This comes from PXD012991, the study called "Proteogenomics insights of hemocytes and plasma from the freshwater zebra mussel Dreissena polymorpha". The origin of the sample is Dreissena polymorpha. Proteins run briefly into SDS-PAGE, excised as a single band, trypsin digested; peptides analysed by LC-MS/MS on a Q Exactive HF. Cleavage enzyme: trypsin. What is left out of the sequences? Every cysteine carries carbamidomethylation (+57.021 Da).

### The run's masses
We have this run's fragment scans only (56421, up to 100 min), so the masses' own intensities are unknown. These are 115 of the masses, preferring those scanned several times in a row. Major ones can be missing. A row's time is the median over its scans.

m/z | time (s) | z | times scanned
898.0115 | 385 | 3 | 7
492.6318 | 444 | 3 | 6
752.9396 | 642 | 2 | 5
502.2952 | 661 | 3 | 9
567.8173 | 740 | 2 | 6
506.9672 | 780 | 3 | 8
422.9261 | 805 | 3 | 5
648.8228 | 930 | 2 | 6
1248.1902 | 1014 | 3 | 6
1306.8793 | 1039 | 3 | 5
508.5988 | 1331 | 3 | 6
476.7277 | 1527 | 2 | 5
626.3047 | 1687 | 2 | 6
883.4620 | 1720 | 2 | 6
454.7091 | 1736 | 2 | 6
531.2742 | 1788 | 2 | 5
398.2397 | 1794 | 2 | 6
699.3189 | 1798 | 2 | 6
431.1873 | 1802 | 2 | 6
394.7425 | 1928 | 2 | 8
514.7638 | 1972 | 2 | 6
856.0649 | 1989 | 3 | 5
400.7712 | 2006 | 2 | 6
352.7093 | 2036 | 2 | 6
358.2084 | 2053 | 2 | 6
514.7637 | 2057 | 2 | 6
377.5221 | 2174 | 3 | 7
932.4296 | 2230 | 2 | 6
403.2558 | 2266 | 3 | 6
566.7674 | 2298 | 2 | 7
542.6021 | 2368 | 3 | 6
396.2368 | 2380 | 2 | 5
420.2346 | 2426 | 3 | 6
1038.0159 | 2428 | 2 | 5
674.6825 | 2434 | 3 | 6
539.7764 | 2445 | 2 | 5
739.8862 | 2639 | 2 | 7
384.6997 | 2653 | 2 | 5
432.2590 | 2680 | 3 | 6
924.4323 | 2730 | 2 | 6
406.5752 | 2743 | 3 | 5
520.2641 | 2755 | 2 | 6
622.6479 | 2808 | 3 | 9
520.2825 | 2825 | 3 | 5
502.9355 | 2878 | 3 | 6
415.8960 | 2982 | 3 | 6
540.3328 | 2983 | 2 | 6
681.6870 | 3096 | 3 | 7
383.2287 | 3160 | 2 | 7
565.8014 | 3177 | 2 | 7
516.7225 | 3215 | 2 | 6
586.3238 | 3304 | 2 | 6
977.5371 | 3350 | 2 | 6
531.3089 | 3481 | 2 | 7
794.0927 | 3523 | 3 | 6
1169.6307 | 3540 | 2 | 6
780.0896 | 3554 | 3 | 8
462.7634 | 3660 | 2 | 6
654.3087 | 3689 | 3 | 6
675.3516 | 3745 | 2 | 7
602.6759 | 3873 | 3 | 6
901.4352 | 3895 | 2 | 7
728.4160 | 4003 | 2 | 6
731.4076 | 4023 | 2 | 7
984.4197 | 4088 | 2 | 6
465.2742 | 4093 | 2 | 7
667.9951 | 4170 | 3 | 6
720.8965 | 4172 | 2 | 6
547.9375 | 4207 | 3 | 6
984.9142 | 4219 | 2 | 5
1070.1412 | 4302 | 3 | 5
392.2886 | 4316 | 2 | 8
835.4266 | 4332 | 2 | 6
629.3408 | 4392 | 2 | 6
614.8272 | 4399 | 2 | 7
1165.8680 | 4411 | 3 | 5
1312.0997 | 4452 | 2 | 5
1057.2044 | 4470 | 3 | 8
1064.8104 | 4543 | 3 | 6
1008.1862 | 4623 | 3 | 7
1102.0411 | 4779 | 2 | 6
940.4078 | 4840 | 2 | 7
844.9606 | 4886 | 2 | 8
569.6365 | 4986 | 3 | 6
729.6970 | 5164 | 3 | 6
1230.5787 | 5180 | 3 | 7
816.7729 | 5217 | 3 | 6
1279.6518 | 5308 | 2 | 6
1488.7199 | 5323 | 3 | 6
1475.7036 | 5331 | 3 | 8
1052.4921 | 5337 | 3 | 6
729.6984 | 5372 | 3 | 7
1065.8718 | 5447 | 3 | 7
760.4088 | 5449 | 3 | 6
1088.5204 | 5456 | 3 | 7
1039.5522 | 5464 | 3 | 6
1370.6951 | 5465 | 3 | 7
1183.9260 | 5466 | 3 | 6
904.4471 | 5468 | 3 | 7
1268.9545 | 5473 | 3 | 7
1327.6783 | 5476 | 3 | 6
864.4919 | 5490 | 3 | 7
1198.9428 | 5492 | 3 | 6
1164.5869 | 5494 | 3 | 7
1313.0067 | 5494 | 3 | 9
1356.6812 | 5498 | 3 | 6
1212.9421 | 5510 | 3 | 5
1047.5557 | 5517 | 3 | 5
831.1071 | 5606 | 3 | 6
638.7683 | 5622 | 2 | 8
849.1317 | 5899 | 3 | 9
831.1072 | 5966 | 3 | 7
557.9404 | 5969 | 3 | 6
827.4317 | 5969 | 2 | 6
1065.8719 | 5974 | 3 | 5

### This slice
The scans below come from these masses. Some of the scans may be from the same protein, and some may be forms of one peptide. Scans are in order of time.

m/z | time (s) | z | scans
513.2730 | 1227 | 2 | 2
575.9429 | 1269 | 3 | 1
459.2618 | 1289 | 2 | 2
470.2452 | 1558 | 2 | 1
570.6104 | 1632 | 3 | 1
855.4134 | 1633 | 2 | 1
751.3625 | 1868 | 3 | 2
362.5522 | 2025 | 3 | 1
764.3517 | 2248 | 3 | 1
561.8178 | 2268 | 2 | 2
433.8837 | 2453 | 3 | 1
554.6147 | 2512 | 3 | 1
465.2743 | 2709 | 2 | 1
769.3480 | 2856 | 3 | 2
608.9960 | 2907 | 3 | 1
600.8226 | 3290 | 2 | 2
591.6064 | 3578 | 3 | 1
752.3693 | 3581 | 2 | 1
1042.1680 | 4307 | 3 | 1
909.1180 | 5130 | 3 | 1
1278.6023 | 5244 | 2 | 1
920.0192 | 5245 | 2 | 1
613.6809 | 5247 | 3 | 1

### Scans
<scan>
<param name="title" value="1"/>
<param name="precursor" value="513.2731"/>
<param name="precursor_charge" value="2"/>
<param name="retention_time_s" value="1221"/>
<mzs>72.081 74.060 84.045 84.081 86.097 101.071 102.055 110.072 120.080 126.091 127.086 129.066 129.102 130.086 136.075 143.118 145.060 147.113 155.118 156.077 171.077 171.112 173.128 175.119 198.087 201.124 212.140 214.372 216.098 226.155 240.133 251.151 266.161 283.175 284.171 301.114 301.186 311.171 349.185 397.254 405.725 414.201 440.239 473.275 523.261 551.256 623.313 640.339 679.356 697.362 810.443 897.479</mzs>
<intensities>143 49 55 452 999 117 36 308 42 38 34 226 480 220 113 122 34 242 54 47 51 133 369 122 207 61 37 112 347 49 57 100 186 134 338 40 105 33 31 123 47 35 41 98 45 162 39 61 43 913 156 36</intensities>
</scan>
Ions assigned: y1 +K 147.113, y2 +H 284.171, y3 +L 397.254, y5 +QD 640.339, y6 +G 697.362, y6^2 349.185, y7 +L 810.443, y7^2 405.725, y8 +S 897.479, b2 +AG 129.066, b3 +S 216.098, y1-18 129.102, y1-17 130.086, y2-18 266.161, y5-17 623.313, y6-18 679.356, y8-18^2 440.239, b3-18 198.087, b4-18 311.171, a2 101.071, int LG-28 143.118, int GS 145.060, int LG 171.112, int SL-28 173.128, int SL 201.124, int LH 251.151, int GQD 301.114, int LGQD 414.201, Q-17 immonium 84.045, K-17 immonium 84.081, L/I immonium 86.097, H immonium 110.072
Possible sequences:
1. AGSLGQDLHK	0.99

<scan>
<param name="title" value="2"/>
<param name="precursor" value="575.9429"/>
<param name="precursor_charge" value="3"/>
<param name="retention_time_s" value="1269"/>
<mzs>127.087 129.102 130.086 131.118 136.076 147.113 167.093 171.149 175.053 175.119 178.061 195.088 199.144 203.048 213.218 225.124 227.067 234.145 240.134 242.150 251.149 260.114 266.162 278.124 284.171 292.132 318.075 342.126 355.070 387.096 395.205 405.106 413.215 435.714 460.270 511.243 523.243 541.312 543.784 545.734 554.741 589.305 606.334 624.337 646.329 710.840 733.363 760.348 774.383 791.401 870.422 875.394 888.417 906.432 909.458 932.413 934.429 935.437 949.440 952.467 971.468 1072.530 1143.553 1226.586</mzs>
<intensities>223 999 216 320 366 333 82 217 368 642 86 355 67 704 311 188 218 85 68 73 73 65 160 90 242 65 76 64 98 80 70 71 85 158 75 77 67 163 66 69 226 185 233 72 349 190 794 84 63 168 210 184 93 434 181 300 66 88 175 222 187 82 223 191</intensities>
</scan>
Ions assigned: y1 +R 175.119, y3 +VW 460.270, y4 +E 589.305, y5 +G 646.329, y6 +S 733.363, y7 +H 870.422, y7^2 435.714, y8 +T 971.468, y10 +AT 1143.553, b2 +LQ 242.150, b5^2 +GHM(+15.99) 292.132, y11-64 1226.586, b2-17 225.124, int GHM(+15.99) 342.126
Possible sequences:
1. LQGHM(+15.99)ATTHSGEVWR	0.99

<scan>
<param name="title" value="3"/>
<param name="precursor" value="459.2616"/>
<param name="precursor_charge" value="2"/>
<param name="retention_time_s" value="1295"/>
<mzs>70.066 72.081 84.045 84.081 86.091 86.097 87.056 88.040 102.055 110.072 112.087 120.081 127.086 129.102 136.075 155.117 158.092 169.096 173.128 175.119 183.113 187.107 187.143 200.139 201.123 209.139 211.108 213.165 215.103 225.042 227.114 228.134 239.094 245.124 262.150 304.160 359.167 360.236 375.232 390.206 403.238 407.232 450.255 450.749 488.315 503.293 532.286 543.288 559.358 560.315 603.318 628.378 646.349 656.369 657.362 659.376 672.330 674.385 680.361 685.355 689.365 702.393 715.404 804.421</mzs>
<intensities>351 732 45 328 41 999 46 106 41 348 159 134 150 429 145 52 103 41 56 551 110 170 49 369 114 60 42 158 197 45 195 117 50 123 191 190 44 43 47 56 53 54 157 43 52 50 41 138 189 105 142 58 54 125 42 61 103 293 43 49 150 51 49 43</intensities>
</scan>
Ions assigned: y1 +R 175.119, y2 +S 262.150, y3 +L 375.232, y4 +L 488.315, y5 +A 559.358, y6 +D 674.385, b3 +SRD 359.167, b5 +AL 543.288, b6 +L 656.369, y1-17 158.092, y2-17 245.124, y6-17 657.362, y7-17^2 407.232, b2-17 227.114, a6 628.378, precursor-18^2 450.255, precursor-17^2 450.749, L/I immonium 86.097, D immonium 88.040, R-17 immonium 112.087
Possible sequences:
1. SRDALLSR	0.99

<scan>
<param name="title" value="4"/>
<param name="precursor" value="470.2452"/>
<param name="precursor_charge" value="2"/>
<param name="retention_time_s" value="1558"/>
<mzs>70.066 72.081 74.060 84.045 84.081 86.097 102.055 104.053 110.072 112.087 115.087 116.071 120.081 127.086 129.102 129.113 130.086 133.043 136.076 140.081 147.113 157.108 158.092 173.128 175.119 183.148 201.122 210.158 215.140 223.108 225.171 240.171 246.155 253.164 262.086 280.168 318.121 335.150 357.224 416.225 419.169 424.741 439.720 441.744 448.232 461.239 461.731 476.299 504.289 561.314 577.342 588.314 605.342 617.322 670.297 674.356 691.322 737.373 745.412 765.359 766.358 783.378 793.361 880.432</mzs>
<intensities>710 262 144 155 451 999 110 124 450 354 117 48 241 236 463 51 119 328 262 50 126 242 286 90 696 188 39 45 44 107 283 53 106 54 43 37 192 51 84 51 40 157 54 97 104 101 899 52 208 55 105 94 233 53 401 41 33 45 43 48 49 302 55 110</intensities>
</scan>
Ions assigned: y1 +R 175.119, y2 +C 335.150, y5 +SFT 670.297, y6 +L 783.378, b3 +RLS 357.224, b4 +F 504.289, b5 +T 605.342, b6 +C 765.359, y1-18 157.108, y1-17 158.092, y2-17 318.121, y3-17 419.169, y6-17 766.358, b2-17 253.164, b5-17 588.314, a1 129.113, a4 476.299, a5 577.342, a6 737.373, precursor-18^2 461.239, precursor-17^2 461.731, int LS-28 173.128, int LS 201.122, int TC 262.086, T immonium 74.060, L/I immonium 86.097, R-17 immonium 112.087, F immonium 120.081, C(cam) immonium 133.043
Possible sequences:
1. RLSFTCR	0.99

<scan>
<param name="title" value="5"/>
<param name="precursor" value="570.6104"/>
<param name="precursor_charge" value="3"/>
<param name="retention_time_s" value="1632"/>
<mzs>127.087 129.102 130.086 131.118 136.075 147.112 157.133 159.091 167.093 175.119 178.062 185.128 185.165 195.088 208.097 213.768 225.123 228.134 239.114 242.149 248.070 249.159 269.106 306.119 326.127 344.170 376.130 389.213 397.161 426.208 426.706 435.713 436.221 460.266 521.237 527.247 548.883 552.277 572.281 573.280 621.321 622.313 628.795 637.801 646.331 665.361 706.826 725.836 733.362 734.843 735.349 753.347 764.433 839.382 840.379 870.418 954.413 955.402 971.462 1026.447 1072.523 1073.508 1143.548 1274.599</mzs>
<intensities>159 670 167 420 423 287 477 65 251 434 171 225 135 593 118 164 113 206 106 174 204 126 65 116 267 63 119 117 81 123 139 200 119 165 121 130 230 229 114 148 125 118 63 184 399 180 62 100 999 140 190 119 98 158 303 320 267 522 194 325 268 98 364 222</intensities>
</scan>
Compared with scan 2, this peptide measures about 16.00 Da lighter. Recurring here: that scan's y1, y3, y5, y6, y7, y7^2, y8 and y10.
Ions assigned: y1 +R 175.119, y3 +VW 460.266, y5 +GE 646.331, y6 +S 733.362, y7 +H 870.418, y7^2 435.713, y8 +T 971.462, y9 +T 1072.523, y10 +A 1143.548, y10^2 572.281, y11 +M 1274.599, y11^2 637.801, y13^2 +GH 734.843, b2 +LQ 242.149, y2-17 344.170, y7-18^2 426.706, y11-18^2 628.795, y13-18^2 725.836, b2-17 225.123, int GHM 326.127, W immonium 159.091, y13^2 isotope 735.349
Possible sequences:
1. LQGHMATTHSGEVWR	0.99

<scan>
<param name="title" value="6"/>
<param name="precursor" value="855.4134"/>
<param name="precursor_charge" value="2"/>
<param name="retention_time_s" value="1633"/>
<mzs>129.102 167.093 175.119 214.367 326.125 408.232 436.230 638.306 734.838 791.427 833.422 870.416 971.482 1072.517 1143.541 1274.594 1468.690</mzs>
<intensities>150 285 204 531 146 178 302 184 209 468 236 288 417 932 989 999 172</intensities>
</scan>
Same neutral mass as scan 5, at another charge and at about the same time. The peaks in common include that scan's y1, y7, y8, y9, y10, y11 and y13^2.
Ions assigned: y1 +R 175.119, y7 870.416, y8 +T 971.482, y9 +T 1072.517, y10 +A 1143.541, y11 +M 1274.594, y13 +GH 1468.690, y13^2 734.838, b4 436.230, b6 +MA 638.306, a4 408.232, int GHM 326.125
Possible sequences:
1. LQGHMATTHSGEVWR	0.99

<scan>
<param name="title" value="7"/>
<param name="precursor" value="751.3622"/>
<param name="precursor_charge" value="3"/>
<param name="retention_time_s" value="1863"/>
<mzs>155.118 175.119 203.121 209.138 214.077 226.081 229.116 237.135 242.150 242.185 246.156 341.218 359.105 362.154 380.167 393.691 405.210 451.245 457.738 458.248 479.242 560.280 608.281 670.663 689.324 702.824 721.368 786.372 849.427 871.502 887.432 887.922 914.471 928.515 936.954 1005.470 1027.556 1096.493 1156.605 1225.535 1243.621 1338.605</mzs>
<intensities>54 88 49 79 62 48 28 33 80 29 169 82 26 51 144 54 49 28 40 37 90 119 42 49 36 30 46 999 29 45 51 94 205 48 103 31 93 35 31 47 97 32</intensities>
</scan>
Ions assigned: y1 +R 175.119, y2 +A 246.156, y5 +ANE 560.280, y6 +E 689.324, y7 +P 786.372, y7^2 393.691, y8 +K 914.471, y8^2 457.738, y9 +I 1027.556, y10 +E 1156.605, y11 +S 1243.621, y15^2 887.432, y16^2 +V 936.954, y17^2 +H 1005.470, y17^3 670.663, b3 +NQH 380.167, b4 +V 479.242, b5 +E 608.281, b6 +L 721.368, b7 +Q 849.427, b9 +CS 1096.493, b10 +E 1225.535, b11 +I 1338.605, b2-17 226.081, b3-18 362.154, a4 451.245, int HV 237.135, int LQ 242.150, int IK 242.185
Possible sequences:
1. NQHVELQCSEIKPEANEAR	0.99

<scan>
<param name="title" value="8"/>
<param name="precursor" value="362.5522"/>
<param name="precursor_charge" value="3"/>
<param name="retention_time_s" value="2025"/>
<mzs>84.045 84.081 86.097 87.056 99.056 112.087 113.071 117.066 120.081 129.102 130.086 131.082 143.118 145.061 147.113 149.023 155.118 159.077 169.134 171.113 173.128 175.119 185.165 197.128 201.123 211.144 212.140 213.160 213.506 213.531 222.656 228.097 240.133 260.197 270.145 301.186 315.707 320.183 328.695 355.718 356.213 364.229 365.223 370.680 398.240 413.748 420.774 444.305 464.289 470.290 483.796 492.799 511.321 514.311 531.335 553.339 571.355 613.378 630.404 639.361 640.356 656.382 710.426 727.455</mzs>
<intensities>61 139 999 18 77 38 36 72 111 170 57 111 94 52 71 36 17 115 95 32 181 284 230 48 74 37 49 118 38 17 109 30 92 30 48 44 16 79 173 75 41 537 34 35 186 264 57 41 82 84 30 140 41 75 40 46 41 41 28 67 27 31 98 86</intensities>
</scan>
Ions assigned: y1 +R 175.119, y3 +IR 444.305, y3^2 222.656, y4 +S 531.335, y5 +V 630.404, y5^2 315.707, y6 +P 727.455, y6^2 364.229, y7^2 +L 420.774, y8^2 +S 464.289, y9^2 +G 492.799, b2 +TG 159.077, y4-17 514.311, y5-17 613.378, y6-17 710.426, y6-17^2 355.718, y9-18^2 483.796, b3-18 228.097, a2 131.082, int GS-28 117.066, int GS 145.061, int PV-28 169.134, int SL-28 173.128, int PV 197.128, int SL 201.123, int LP 211.144, L/I immonium 86.097, R-17 immonium 112.087
Possible sequences:
1. TGSLPVSIRR	0.99

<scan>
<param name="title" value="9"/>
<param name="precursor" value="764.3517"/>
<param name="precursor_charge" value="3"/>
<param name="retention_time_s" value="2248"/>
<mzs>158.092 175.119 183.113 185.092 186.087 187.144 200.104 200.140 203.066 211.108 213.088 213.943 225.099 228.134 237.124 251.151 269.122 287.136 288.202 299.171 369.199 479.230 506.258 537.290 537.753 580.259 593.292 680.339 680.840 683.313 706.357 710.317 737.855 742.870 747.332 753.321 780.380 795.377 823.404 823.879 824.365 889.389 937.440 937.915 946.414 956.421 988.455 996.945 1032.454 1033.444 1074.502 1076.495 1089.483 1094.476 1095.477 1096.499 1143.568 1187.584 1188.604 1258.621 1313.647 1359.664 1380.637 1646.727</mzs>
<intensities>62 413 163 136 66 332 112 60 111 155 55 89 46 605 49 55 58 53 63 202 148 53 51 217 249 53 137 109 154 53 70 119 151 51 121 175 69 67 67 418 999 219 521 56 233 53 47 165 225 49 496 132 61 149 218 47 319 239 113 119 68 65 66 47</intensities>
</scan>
Ions assigned: y1 +R 175.119, y3 +GH 369.199, y4 +H 506.258, y5 +S 593.292, y6 +C 753.321, y7 +A 824.365, y8 +L 937.440, y9 +H 1074.502, y9^2 537.753, y10 +L 1187.584, y11 +A 1258.621, y12 +T 1359.664, y12^2 680.339, y13^2 +D 737.855, y15^2 +GD 823.879, y16^2 +M 889.389, y17^2 +N 946.414, y18^2 +T 996.945, y19^2 +A 1032.454, y20^2 +N 1089.483, b2 +IN 228.134, b3 +A 299.171, y1-17 158.092, b2-17 211.108, a2 200.140, int NA 186.087, int SH 225.099, int LH 251.151, int NAT-18 269.122, int NAT 287.136, y12^2 isotope 680.840
Possible sequences:
1. INATNMGDDTALHLACSHGHR	0.99

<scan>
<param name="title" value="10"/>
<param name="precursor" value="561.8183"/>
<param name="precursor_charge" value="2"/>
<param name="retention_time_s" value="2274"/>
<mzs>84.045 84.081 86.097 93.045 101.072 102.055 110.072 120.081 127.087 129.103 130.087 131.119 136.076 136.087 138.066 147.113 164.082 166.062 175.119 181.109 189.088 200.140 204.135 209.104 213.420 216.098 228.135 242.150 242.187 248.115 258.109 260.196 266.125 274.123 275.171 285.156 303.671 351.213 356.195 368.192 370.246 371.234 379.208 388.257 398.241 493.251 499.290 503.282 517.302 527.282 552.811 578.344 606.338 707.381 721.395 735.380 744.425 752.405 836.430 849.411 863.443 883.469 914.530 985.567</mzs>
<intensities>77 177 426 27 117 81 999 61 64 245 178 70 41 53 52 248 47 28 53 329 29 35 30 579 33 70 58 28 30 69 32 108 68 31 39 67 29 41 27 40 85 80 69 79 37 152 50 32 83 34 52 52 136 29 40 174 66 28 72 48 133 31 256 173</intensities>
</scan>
Ions assigned: y1 +K 147.113, y2 +L 260.196, y3 +Q 388.257, y4 +E 517.302, y6 +NI 744.425, y8 +GI 914.530, y9 +A 985.567, b2 +HA 209.104, b3 +G 266.125, b4 +I 379.208, b5 +N 493.251, b6 +I 606.338, b6^2 303.671, b7 +E 735.380, b7^2 368.192, b8 +Q 863.443, y1-18 129.103, y1-17 130.087, y2-18 242.187, y3-18 370.246, y3-17 371.234, y4-18 499.290, b3-18 248.115, a2 181.109, a4 351.213, a6 578.344, a7 707.381, precursor-18^2 552.811, int IN-28 200.140, int IN 228.135, int QL 242.150, int EQ 258.109, int GIN 285.156, int AGIN 356.195, int GINI 398.241, E-18 immonium 84.045, K-17 immonium 84.081, L/I immonium 86.097, Q immonium 101.072, E immonium 102.055, H immonium 110.072
Possible sequences:
1. HAGINIEQLK	0.99

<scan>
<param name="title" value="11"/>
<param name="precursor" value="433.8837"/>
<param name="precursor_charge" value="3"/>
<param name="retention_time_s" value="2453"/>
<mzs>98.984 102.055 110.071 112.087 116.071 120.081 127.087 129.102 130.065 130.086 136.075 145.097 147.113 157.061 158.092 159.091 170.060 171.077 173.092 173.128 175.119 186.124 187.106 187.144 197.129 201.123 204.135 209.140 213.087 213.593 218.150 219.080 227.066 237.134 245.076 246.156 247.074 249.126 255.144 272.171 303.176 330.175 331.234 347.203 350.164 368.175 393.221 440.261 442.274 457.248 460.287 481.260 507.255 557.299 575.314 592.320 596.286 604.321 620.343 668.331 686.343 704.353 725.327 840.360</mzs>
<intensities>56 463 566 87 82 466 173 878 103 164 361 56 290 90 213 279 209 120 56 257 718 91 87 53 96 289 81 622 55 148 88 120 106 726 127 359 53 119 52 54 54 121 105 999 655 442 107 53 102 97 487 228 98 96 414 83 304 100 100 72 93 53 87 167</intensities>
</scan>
Ions assigned: y1 +R 175.119, y2 +A 246.156, y3 +T 347.203, y4 +L 460.287, y5 +D 575.314, y6 +E 704.353, b2 +HV 237.134, b3 +M 368.175, b4 +I 481.260, b5 +D 596.286, b6 +E 725.327, b7 +D 840.360, y1-17 158.092, y3-17 330.175, y4-18 442.274, y5-18 557.299, y6-18 686.343, b3-18 350.164, a2 209.140, int TA-28 145.097, int TA 173.092, int DE-18 227.066, int DE 245.076, E immonium 102.055, H immonium 110.071, R-17 immonium 112.087
Possible sequences:
1. HVMIDEDLTAR	0.99

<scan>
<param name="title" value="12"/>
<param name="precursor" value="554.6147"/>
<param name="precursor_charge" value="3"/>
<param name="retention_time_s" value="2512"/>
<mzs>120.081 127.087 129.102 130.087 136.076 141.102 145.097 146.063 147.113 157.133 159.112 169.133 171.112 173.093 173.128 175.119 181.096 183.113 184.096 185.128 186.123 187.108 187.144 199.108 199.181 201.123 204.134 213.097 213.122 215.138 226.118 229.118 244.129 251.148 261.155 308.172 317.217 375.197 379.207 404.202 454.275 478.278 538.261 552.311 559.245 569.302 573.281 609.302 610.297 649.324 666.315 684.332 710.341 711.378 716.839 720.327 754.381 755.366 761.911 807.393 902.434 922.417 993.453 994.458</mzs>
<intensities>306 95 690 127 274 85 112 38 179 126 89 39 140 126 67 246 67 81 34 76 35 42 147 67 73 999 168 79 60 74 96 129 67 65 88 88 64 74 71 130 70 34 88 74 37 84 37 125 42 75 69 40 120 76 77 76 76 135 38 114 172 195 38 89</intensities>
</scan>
Ions assigned: y1 +K 147.113, y2 +G 204.134, y3 +G 261.155, y4 +N 375.197, y5 +Y 538.261, y6 +A 609.302, y7 +T 710.341, y8 +P 807.393, y8^2 404.202, b2 +IG 171.112, b3 +H 308.172, b4 +A 379.207, b5 +V 478.278, b7 +FE 754.381, y1-18 129.102, y1-17 130.087, y2-18 186.123, y2-17 187.108, y3-17 244.129, F immonium 120.081, Y immonium 136.076
Possible sequences:
1. IGHAVFETPTAYNGGK	0.99

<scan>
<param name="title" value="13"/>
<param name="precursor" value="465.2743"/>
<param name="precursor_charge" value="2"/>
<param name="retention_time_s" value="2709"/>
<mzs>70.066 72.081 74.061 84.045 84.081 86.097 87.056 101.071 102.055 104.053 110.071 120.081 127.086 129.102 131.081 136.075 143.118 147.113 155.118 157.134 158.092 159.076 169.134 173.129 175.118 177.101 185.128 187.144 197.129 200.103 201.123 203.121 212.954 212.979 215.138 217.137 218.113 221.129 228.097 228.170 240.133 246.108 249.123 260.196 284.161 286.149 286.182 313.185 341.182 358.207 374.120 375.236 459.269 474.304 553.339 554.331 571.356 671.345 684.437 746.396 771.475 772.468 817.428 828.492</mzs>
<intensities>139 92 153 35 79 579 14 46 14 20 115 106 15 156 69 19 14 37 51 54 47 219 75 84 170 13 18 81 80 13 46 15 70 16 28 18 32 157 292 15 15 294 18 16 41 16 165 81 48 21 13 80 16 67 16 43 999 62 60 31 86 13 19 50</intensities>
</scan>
Against scan 8, this peptide measures about 156.10 Da lighter. Recurring here: that scan's b2 and y1. Moved by the same mass, divided by the ion's charge: scan 8's y4 to 375.236 (y3 here), y5 to 474.304 (y4 here), y6 to 571.356 (y5 here), y6^2 to 286.182 (y5^2 here).
Ions assigned: y1 +R 175.118, y3 +SI 375.236, y4 +V 474.304, y5 +P 571.356, y5^2 286.182, y6 +L 684.437, y7 +S 771.475, y8 +G 828.492, b2 +TG 159.076, b3 +S 246.108, y1-17 158.092, y3-17 358.207, y5-18 553.339, y5-17 554.331, b3-18 228.097, b4-18 341.182, a1 74.061, a2 131.081, a3 218.113, int PV-28 169.134, int SL-28 173.129, int PV 197.129, int SL 201.123, int PVS 284.161, P immonium 70.066, V immonium 72.081, L/I immonium 86.097
Possible sequences:
1. TGSLPVSIR	0.99

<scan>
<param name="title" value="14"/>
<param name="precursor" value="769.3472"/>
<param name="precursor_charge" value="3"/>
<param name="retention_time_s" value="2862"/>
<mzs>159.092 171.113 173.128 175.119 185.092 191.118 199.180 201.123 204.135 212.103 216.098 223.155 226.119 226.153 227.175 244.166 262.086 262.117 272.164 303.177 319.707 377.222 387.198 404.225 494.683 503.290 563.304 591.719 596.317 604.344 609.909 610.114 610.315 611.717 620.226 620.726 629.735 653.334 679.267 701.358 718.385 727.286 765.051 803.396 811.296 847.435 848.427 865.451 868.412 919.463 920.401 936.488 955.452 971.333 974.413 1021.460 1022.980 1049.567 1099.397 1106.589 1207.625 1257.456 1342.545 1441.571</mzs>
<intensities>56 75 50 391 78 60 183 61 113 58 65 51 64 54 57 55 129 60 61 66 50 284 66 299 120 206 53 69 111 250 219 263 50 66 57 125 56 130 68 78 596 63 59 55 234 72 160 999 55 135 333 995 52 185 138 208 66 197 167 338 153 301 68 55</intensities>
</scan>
Ions assigned: y1 +R 175.119, y2 +Q 303.177, y3 +T 404.225, y4 +V 503.290, y5 +T 604.344, y6 +N 718.385, y7 +F 865.451, y8 +A 936.488, y9 +L 1049.567, y10 +G 1106.589, y11 +T 1207.625, y17^2 1022.980, b2 +TC 262.086, b6 811.296, b7 +C 971.333, b8 +Q 1099.397, b10 +TG 1257.456, b12 +LA 1441.571, y3-17 387.198, y6-17 701.358, y7-18 847.435, y7-17 848.427, y8-17 919.463, b9-18^2 591.719, b10-18^2 620.226, b10-17^2 620.726, int GL 171.113, int TV-28 173.128, int TV 201.123, int NT 216.098, int FN 262.117
Possible sequences:
1. TCYRDDCQTGLAFNTVTQR	0.99

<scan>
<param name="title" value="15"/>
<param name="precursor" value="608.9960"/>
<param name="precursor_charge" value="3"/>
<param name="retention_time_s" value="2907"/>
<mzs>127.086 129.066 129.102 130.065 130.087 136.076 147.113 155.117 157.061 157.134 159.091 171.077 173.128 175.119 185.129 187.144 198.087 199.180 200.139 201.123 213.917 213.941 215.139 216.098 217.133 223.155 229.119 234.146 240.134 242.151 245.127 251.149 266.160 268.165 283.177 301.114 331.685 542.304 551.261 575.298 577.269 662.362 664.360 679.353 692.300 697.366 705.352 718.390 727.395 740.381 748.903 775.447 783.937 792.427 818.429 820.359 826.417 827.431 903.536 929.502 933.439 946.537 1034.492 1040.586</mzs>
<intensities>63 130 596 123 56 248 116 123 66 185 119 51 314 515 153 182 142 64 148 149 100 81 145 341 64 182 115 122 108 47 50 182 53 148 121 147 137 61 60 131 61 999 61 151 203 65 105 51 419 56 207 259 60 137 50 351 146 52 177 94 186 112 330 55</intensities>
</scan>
Compared with scan 1, this peptide measures about 799.43 Da heavier. Recurring here: that scan's b2 and b3. Moved by the same mass, divided by the ion's charge: that scan's y6^2 to 748.903 (y12^2 here).
Ions assigned: y1 +R 175.119, y5 662.362, y5^2 331.685, y6 +I 775.447, y8^2 +HK(+43.01) 542.304, y12^2 748.903, b2 +AG 129.066, b3 +S 216.098, b3-18 198.087, int GQD 301.114
Possible sequences:
1. AGSLGQDLHK(+43.01)IPFKDR	0.80

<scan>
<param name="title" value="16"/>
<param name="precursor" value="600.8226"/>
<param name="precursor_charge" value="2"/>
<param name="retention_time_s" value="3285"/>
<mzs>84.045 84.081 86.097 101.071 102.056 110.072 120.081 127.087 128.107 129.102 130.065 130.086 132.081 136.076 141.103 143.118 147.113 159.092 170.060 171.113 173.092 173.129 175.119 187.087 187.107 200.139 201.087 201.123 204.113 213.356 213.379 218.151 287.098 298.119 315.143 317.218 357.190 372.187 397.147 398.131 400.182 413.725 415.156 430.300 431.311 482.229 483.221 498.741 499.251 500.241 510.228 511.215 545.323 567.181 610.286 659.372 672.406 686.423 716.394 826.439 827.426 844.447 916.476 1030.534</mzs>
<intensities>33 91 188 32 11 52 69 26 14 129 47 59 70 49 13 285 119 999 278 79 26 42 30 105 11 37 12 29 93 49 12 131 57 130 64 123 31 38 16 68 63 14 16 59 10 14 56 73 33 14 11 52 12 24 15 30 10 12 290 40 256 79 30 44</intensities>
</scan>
Ions assigned: y1 +K 147.113, y2 +A 218.151, y3 +V 317.218, y4 +I 430.300, y5 +D 545.323, y6 +N 659.372, y7 +G 716.394, y8 +Q 844.447, y9 +W 1030.534, b2 +GL 171.113, b3 +W 357.190, y1-18 129.102, y1-17 130.086, y2-18 200.139, y2-17 201.123, y8-18 826.439, y8-17 827.426, y8-18^2 413.725, a2 143.118, int GND 287.098, int WQ 315.143, int GNDI 400.182, int QGND 415.156, Q-17 immonium 84.045, K-17 immonium 84.081, L/I immonium 86.097, Q immonium 101.071, W immonium 159.092
Possible sequences:
1. GLWQGNDIVAK	0.99

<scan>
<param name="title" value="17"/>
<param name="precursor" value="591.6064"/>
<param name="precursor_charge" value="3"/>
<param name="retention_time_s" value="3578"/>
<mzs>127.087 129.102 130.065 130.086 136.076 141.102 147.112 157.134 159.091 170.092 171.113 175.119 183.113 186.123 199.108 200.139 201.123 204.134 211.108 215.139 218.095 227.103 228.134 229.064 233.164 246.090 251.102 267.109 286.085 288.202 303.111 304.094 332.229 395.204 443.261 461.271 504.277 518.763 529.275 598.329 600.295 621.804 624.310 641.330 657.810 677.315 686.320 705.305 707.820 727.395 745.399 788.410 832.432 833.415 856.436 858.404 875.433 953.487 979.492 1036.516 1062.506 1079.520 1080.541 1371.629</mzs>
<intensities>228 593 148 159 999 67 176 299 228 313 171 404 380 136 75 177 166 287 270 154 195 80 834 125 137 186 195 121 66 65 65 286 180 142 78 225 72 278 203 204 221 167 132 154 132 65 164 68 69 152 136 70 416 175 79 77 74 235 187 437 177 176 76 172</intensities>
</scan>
Ions assigned: none
Possible sequences: none found

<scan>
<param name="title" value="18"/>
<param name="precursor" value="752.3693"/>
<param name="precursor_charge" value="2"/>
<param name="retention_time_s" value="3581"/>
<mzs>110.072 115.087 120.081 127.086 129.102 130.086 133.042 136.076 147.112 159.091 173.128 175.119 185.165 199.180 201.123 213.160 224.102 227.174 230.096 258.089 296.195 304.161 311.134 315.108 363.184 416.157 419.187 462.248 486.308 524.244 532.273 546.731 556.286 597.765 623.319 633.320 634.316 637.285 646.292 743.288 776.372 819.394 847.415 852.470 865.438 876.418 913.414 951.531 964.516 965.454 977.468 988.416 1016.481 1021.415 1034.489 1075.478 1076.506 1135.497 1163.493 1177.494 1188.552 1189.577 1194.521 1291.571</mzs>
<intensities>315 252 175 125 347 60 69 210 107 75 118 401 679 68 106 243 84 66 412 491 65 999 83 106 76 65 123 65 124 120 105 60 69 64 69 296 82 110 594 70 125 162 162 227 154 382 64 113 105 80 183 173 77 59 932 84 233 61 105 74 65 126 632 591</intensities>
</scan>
Ions assigned: y1 +R 175.119, y2 +E 304.161, y3 +D 419.187, y4 +L 532.273, y5 +T 633.320, y6 +W 819.394, y7 +G 876.418, y8 +T 977.468, y9 +G 1034.489, y10 +C 1194.521, y10^2 597.765, y11 +P 1291.571, y11^2 646.292, b2 +IV 213.160, y9-18 1016.481, y10-17 1177.494, y11-18^2 637.285, a2 185.165, int PC-28 230.096, int PC 258.089, int PCGT 416.157, C(cam) immonium 133.042, W immonium 159.091
Possible sequences:
1. IVPCGTGWTLDER	0.99

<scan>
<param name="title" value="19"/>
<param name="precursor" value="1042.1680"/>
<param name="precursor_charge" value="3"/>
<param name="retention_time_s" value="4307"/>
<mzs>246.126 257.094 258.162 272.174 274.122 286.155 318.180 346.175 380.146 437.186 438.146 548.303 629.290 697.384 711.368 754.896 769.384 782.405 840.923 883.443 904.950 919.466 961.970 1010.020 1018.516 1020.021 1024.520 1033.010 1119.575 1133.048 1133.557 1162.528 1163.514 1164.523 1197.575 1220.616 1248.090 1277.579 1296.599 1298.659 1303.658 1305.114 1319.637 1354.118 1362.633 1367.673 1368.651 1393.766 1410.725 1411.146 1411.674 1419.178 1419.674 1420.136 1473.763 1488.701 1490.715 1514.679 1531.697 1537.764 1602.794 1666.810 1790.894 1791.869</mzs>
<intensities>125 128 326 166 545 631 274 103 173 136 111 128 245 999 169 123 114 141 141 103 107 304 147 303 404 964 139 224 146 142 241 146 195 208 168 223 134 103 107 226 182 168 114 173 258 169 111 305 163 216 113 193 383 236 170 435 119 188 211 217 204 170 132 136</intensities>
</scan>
Ions assigned: y11 1393.766, y11^2 697.384, y12^2 +D 754.896, y14^2 +GD 840.923, y15^2 +Q 904.950, y16^2 +N 961.970, y17^2 +L 1018.516, y19^2 +ND 1133.048, y20^2 +E 1197.575, y21^2 +T 1248.090, y22^2 +N 1305.114, y23^2 +D 1362.633, y24^2 +L 1419.178, b2 +VW 286.155, y15-18 1790.894, y15-17 1791.869, y23-17^2 1354.118, b11-18 1296.599, a2 258.162, y19^2 isotope 1133.557, y24^2 isotope 1419.674
Possible sequences:
1. VWLDNTENDLNQGDDHRFSLLHWAAR isolated at M+2	0.90

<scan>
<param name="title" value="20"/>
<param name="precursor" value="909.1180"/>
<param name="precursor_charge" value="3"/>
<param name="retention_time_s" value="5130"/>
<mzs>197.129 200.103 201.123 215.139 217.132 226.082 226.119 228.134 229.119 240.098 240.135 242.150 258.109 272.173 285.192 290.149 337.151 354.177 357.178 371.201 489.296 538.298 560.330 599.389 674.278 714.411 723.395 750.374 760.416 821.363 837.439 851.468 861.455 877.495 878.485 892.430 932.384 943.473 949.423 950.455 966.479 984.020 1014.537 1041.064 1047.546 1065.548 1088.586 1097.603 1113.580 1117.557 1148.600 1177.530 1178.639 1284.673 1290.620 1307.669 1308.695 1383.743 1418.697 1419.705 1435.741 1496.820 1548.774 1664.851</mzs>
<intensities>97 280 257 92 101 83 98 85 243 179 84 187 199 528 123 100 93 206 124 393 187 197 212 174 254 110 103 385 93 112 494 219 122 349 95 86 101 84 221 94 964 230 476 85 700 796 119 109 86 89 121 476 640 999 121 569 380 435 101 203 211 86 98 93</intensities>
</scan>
Ions assigned: y3 +WKR 489.296, y4 +A 560.330, y5 +Y 723.395, y6 +N 837.439, y7 +E 966.479, y8 +V 1065.548, y9 +L 1178.639, y10 +E 1307.669, y11 +Q 1435.741, b5 674.278, b6 +F 821.363, b7 +Q 949.423, b9 +LD 1177.530, b10 +L 1290.620, y8-18 1047.546, y11-17 1418.697, b7-17 932.384, int LD-28 201.123, int LD 229.119, int QE-18 240.098, int QL 242.150, int QE 258.109, int QLD 357.178
Possible sequences:
1. (+42.01)-MENKEFQLDLQELVENYAWKR	0.99

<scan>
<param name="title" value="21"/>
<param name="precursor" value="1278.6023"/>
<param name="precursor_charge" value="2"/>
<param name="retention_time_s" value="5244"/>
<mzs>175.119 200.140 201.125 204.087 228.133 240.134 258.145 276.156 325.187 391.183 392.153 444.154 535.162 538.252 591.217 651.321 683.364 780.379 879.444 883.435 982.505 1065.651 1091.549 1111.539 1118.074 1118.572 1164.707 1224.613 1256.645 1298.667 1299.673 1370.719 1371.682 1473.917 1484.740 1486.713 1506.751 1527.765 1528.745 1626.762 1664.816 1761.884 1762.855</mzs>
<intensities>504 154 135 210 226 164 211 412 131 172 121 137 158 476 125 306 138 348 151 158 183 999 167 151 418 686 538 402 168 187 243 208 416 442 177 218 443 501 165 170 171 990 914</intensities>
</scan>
Ions assigned: y2 +EK 276.156, y3 +D 391.183, y4 +F 538.252, y6 +EI 780.379, y7 +V 879.444, y11 1371.682, y13 +GV 1527.765, y14 +H 1664.816, y15 +P 1761.884, y18^2 +CFL 1091.549, b4 535.162, y2-18 258.145, y10-18 1224.613
Possible sequences:
1. DMQCFLPHGVESLYVEIFDEK	0.90

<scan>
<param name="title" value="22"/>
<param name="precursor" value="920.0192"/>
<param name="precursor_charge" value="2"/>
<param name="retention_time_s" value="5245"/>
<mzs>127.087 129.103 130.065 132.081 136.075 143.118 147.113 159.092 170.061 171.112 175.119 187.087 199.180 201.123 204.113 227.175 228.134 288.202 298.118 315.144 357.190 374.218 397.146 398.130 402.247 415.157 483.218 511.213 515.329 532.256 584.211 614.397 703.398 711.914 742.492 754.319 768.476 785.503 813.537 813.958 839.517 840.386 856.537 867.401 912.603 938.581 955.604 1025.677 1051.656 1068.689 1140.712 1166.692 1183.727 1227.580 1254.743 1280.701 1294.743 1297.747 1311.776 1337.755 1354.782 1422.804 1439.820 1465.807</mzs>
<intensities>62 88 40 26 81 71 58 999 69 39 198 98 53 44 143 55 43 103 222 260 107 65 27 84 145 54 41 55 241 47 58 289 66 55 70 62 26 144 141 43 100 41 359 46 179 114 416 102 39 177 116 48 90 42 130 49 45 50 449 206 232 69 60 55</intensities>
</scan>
Relative to scan 16, the neutral mass is about 638.39 Da heavier. Shared peaks include scan 16's b2 and b3. Moved by the same mass: that scan's y1 to 785.503 (y6 here), y2 to 856.537 (y7 here), y3 to 955.604 (y8 here), y4 to 1068.689 (y9 here), y5 to 1183.727 (y10 here).
Ions assigned: y1 +R 175.119, y2 +L 288.202, y3 +N 402.247, y4 +L 515.329, y5 +V 614.397, y6 +K(+43.01) 785.503, y7 +A 856.537, y8 +V 955.604, y9 +I 1068.689, y10 +D 1183.727, y11 +N 1297.747, y12 +G 1354.782, b2 +GL 171.112, b3 +W 357.190, y6-17 768.476, y7-17 839.517, y8-17 938.581, y9-17 1051.656, y10-17 1166.692, y12-17 1337.755, y13-17 1465.807, b7-17 754.319, b8-17 867.401, a2 143.118, int LN 228.134, int WQ 315.144, int QGND 415.157, W immonium 159.092
Possible sequences:
1. GLWQGNDIVAK(+43.01)VLNLR	0.90

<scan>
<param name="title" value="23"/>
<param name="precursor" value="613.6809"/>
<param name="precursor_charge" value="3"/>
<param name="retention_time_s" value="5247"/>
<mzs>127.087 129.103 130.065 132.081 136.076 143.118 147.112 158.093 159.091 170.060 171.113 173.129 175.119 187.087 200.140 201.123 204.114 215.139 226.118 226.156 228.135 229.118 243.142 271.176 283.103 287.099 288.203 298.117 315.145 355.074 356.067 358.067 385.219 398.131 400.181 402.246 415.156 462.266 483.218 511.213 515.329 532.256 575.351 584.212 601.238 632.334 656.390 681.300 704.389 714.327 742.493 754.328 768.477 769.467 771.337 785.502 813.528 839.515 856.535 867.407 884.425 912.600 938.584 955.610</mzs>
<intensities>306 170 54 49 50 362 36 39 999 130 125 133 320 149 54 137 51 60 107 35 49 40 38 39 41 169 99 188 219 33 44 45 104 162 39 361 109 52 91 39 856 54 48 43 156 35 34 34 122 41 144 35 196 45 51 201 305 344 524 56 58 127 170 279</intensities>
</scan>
Same neutral mass as scan 22, at another charge and at about the same time. The peaks in common include scan 22's b2, y1, y2, y3, y4, y6, y7 and y8.
Ions assigned: y1 +R 175.119, y2 +L 288.203, y3 +N 402.246, y4 +L 515.329, y6 +K(+43.01)V 785.502, y7 +A 856.535, y8 +V 955.610, b2 +GL 171.113, b7 771.337, b8 +I 884.425, y1-17 158.093, y2-17 271.176, y3-17 385.219, y6-17 768.477, y7-17 839.515, y8-17 938.584, b8-17 867.407, a2 143.118, int LN-28 200.140, int DI-28 201.123, int LN 228.135, int DI 229.118, int GND 287.099, int WQ 315.145, int GNDI 400.181, int QGND 415.156, W immonium 159.091
Possible sequences:
1. GLWQGNDIVAK(+43.01)VLNLR	0.90

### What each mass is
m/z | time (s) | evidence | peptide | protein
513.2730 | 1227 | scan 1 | AGSLGQDLHK | Protein kinase domain-containing protein (A0A9D4K8C6)
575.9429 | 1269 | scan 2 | LQGHM(+15.99)ATTHSGEVWR | Protein kinase domain-containing protein (A0A9D4K8C6)
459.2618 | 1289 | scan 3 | SRDALLSR | Protein kinase domain-containing protein (A0A9D4K8C6)
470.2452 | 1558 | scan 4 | RLSFTCR | EGF-like domain-containing protein (A0A9D4MSG1)
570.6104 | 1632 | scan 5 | LQGHMATTHSGEVWR | Protein kinase domain-containing protein (A0A9D4K8C6)
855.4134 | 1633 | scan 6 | LQGHMATTHSGEVWR | Protein kinase domain-containing protein (A0A9D4K8C6)
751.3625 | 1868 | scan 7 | NQHVELQCSEIKPEANEAR | Uncharacterized protein (A0A9D4JGZ5)
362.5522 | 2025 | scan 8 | TGSLPVSIRR | Uncharacterized protein (A0A9D4JGZ5)
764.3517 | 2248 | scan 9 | INATNMGDDTALHLACSHGHR | Protein kinase domain-containing protein (A0A9D4K8C6)
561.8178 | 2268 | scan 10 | HAGINIEQLK | Protein kinase domain-containing protein (A0A9D4K8C6)
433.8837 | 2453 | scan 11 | HVMIDEDLTAR | Protein kinase domain-containing protein (A0A9D4K8C6)
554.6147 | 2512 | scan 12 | IGHAVFETPTAYNGGK | C2 domain-containing protein (A0A9D4CID8)
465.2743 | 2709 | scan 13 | TGSLPVSIR | Uncharacterized protein (A0A9D4JGZ5)
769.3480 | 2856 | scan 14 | TCYRDDCQTGLAFNTVTQR | EGF-like domain-containing protein (A0A9D4MSG1)
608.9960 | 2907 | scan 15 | AGSLGQDLHK(+43.01)IPFKDR (uncertain) | Protein kinase domain-containing protein (A0A9D4K8C6), if the peptide is right
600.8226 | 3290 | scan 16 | GLWQGNDIVAK | Protein kinase domain-containing protein (A0A9D4K8C6)
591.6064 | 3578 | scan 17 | unassigned | -
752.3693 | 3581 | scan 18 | IVPCGTGWTLDER | EGF-like domain-containing protein (A0A9D4MSG1)
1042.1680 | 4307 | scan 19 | VWLDNTENDLNQGDDHRFSLLHWAAR isolated at M+2 | Protein kinase domain-containing protein (A0A9D4K8C6)
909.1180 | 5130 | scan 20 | (+42.01)-MENKEFQLDLQELVENYAWKR | Uncharacterized protein (A0A9D4JGZ5)
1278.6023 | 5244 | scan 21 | DMQCFLPHGVESLYVEIFDEK | C2 domain-containing protein (A0A9D4CID8)
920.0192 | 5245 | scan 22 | GLWQGNDIVAK(+43.01)VLNLR | Protein kinase domain-containing protein (A0A9D4K8C6)
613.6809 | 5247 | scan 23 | GLWQGNDIVAK(+43.01)VLNLR | Protein kinase domain-containing protein (A0A9D4K8C6)

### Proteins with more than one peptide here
- Scans 1, 2, 3, 5, 6, 9, 10, 11, 16, 19, 22 and 23: 9 peptides of Protein kinase domain-containing protein (DPMN_108067, A0A9D4K8C6). These scans cover residues 18-43, 60-80, 152-161, 176-224 and 321-331 of its 445 residues. Scan 15 may belong here too.
- Scans 4, 14 and 18: 3 peptides of EGF-like domain-containing protein (DPMN_004896, A0A9D4MSG1). These scans cover residues 210-228, 304-316 and 650-656 of its 903 residues.
- Scans 7, 8, 13 and 20: 4 peptides of Uncharacterized protein (DPMN_138111, A0A9D4JGZ5). These scans cover residues 1-21, 188-197 and 256-274 of its 281 residues.
- Scans 12 and 21: 2 peptides of C2 domain-containing protein (DPMN_051086, A0A9D4CID8). These scans cover residues 91-106 and 113-133 of its 210 residues.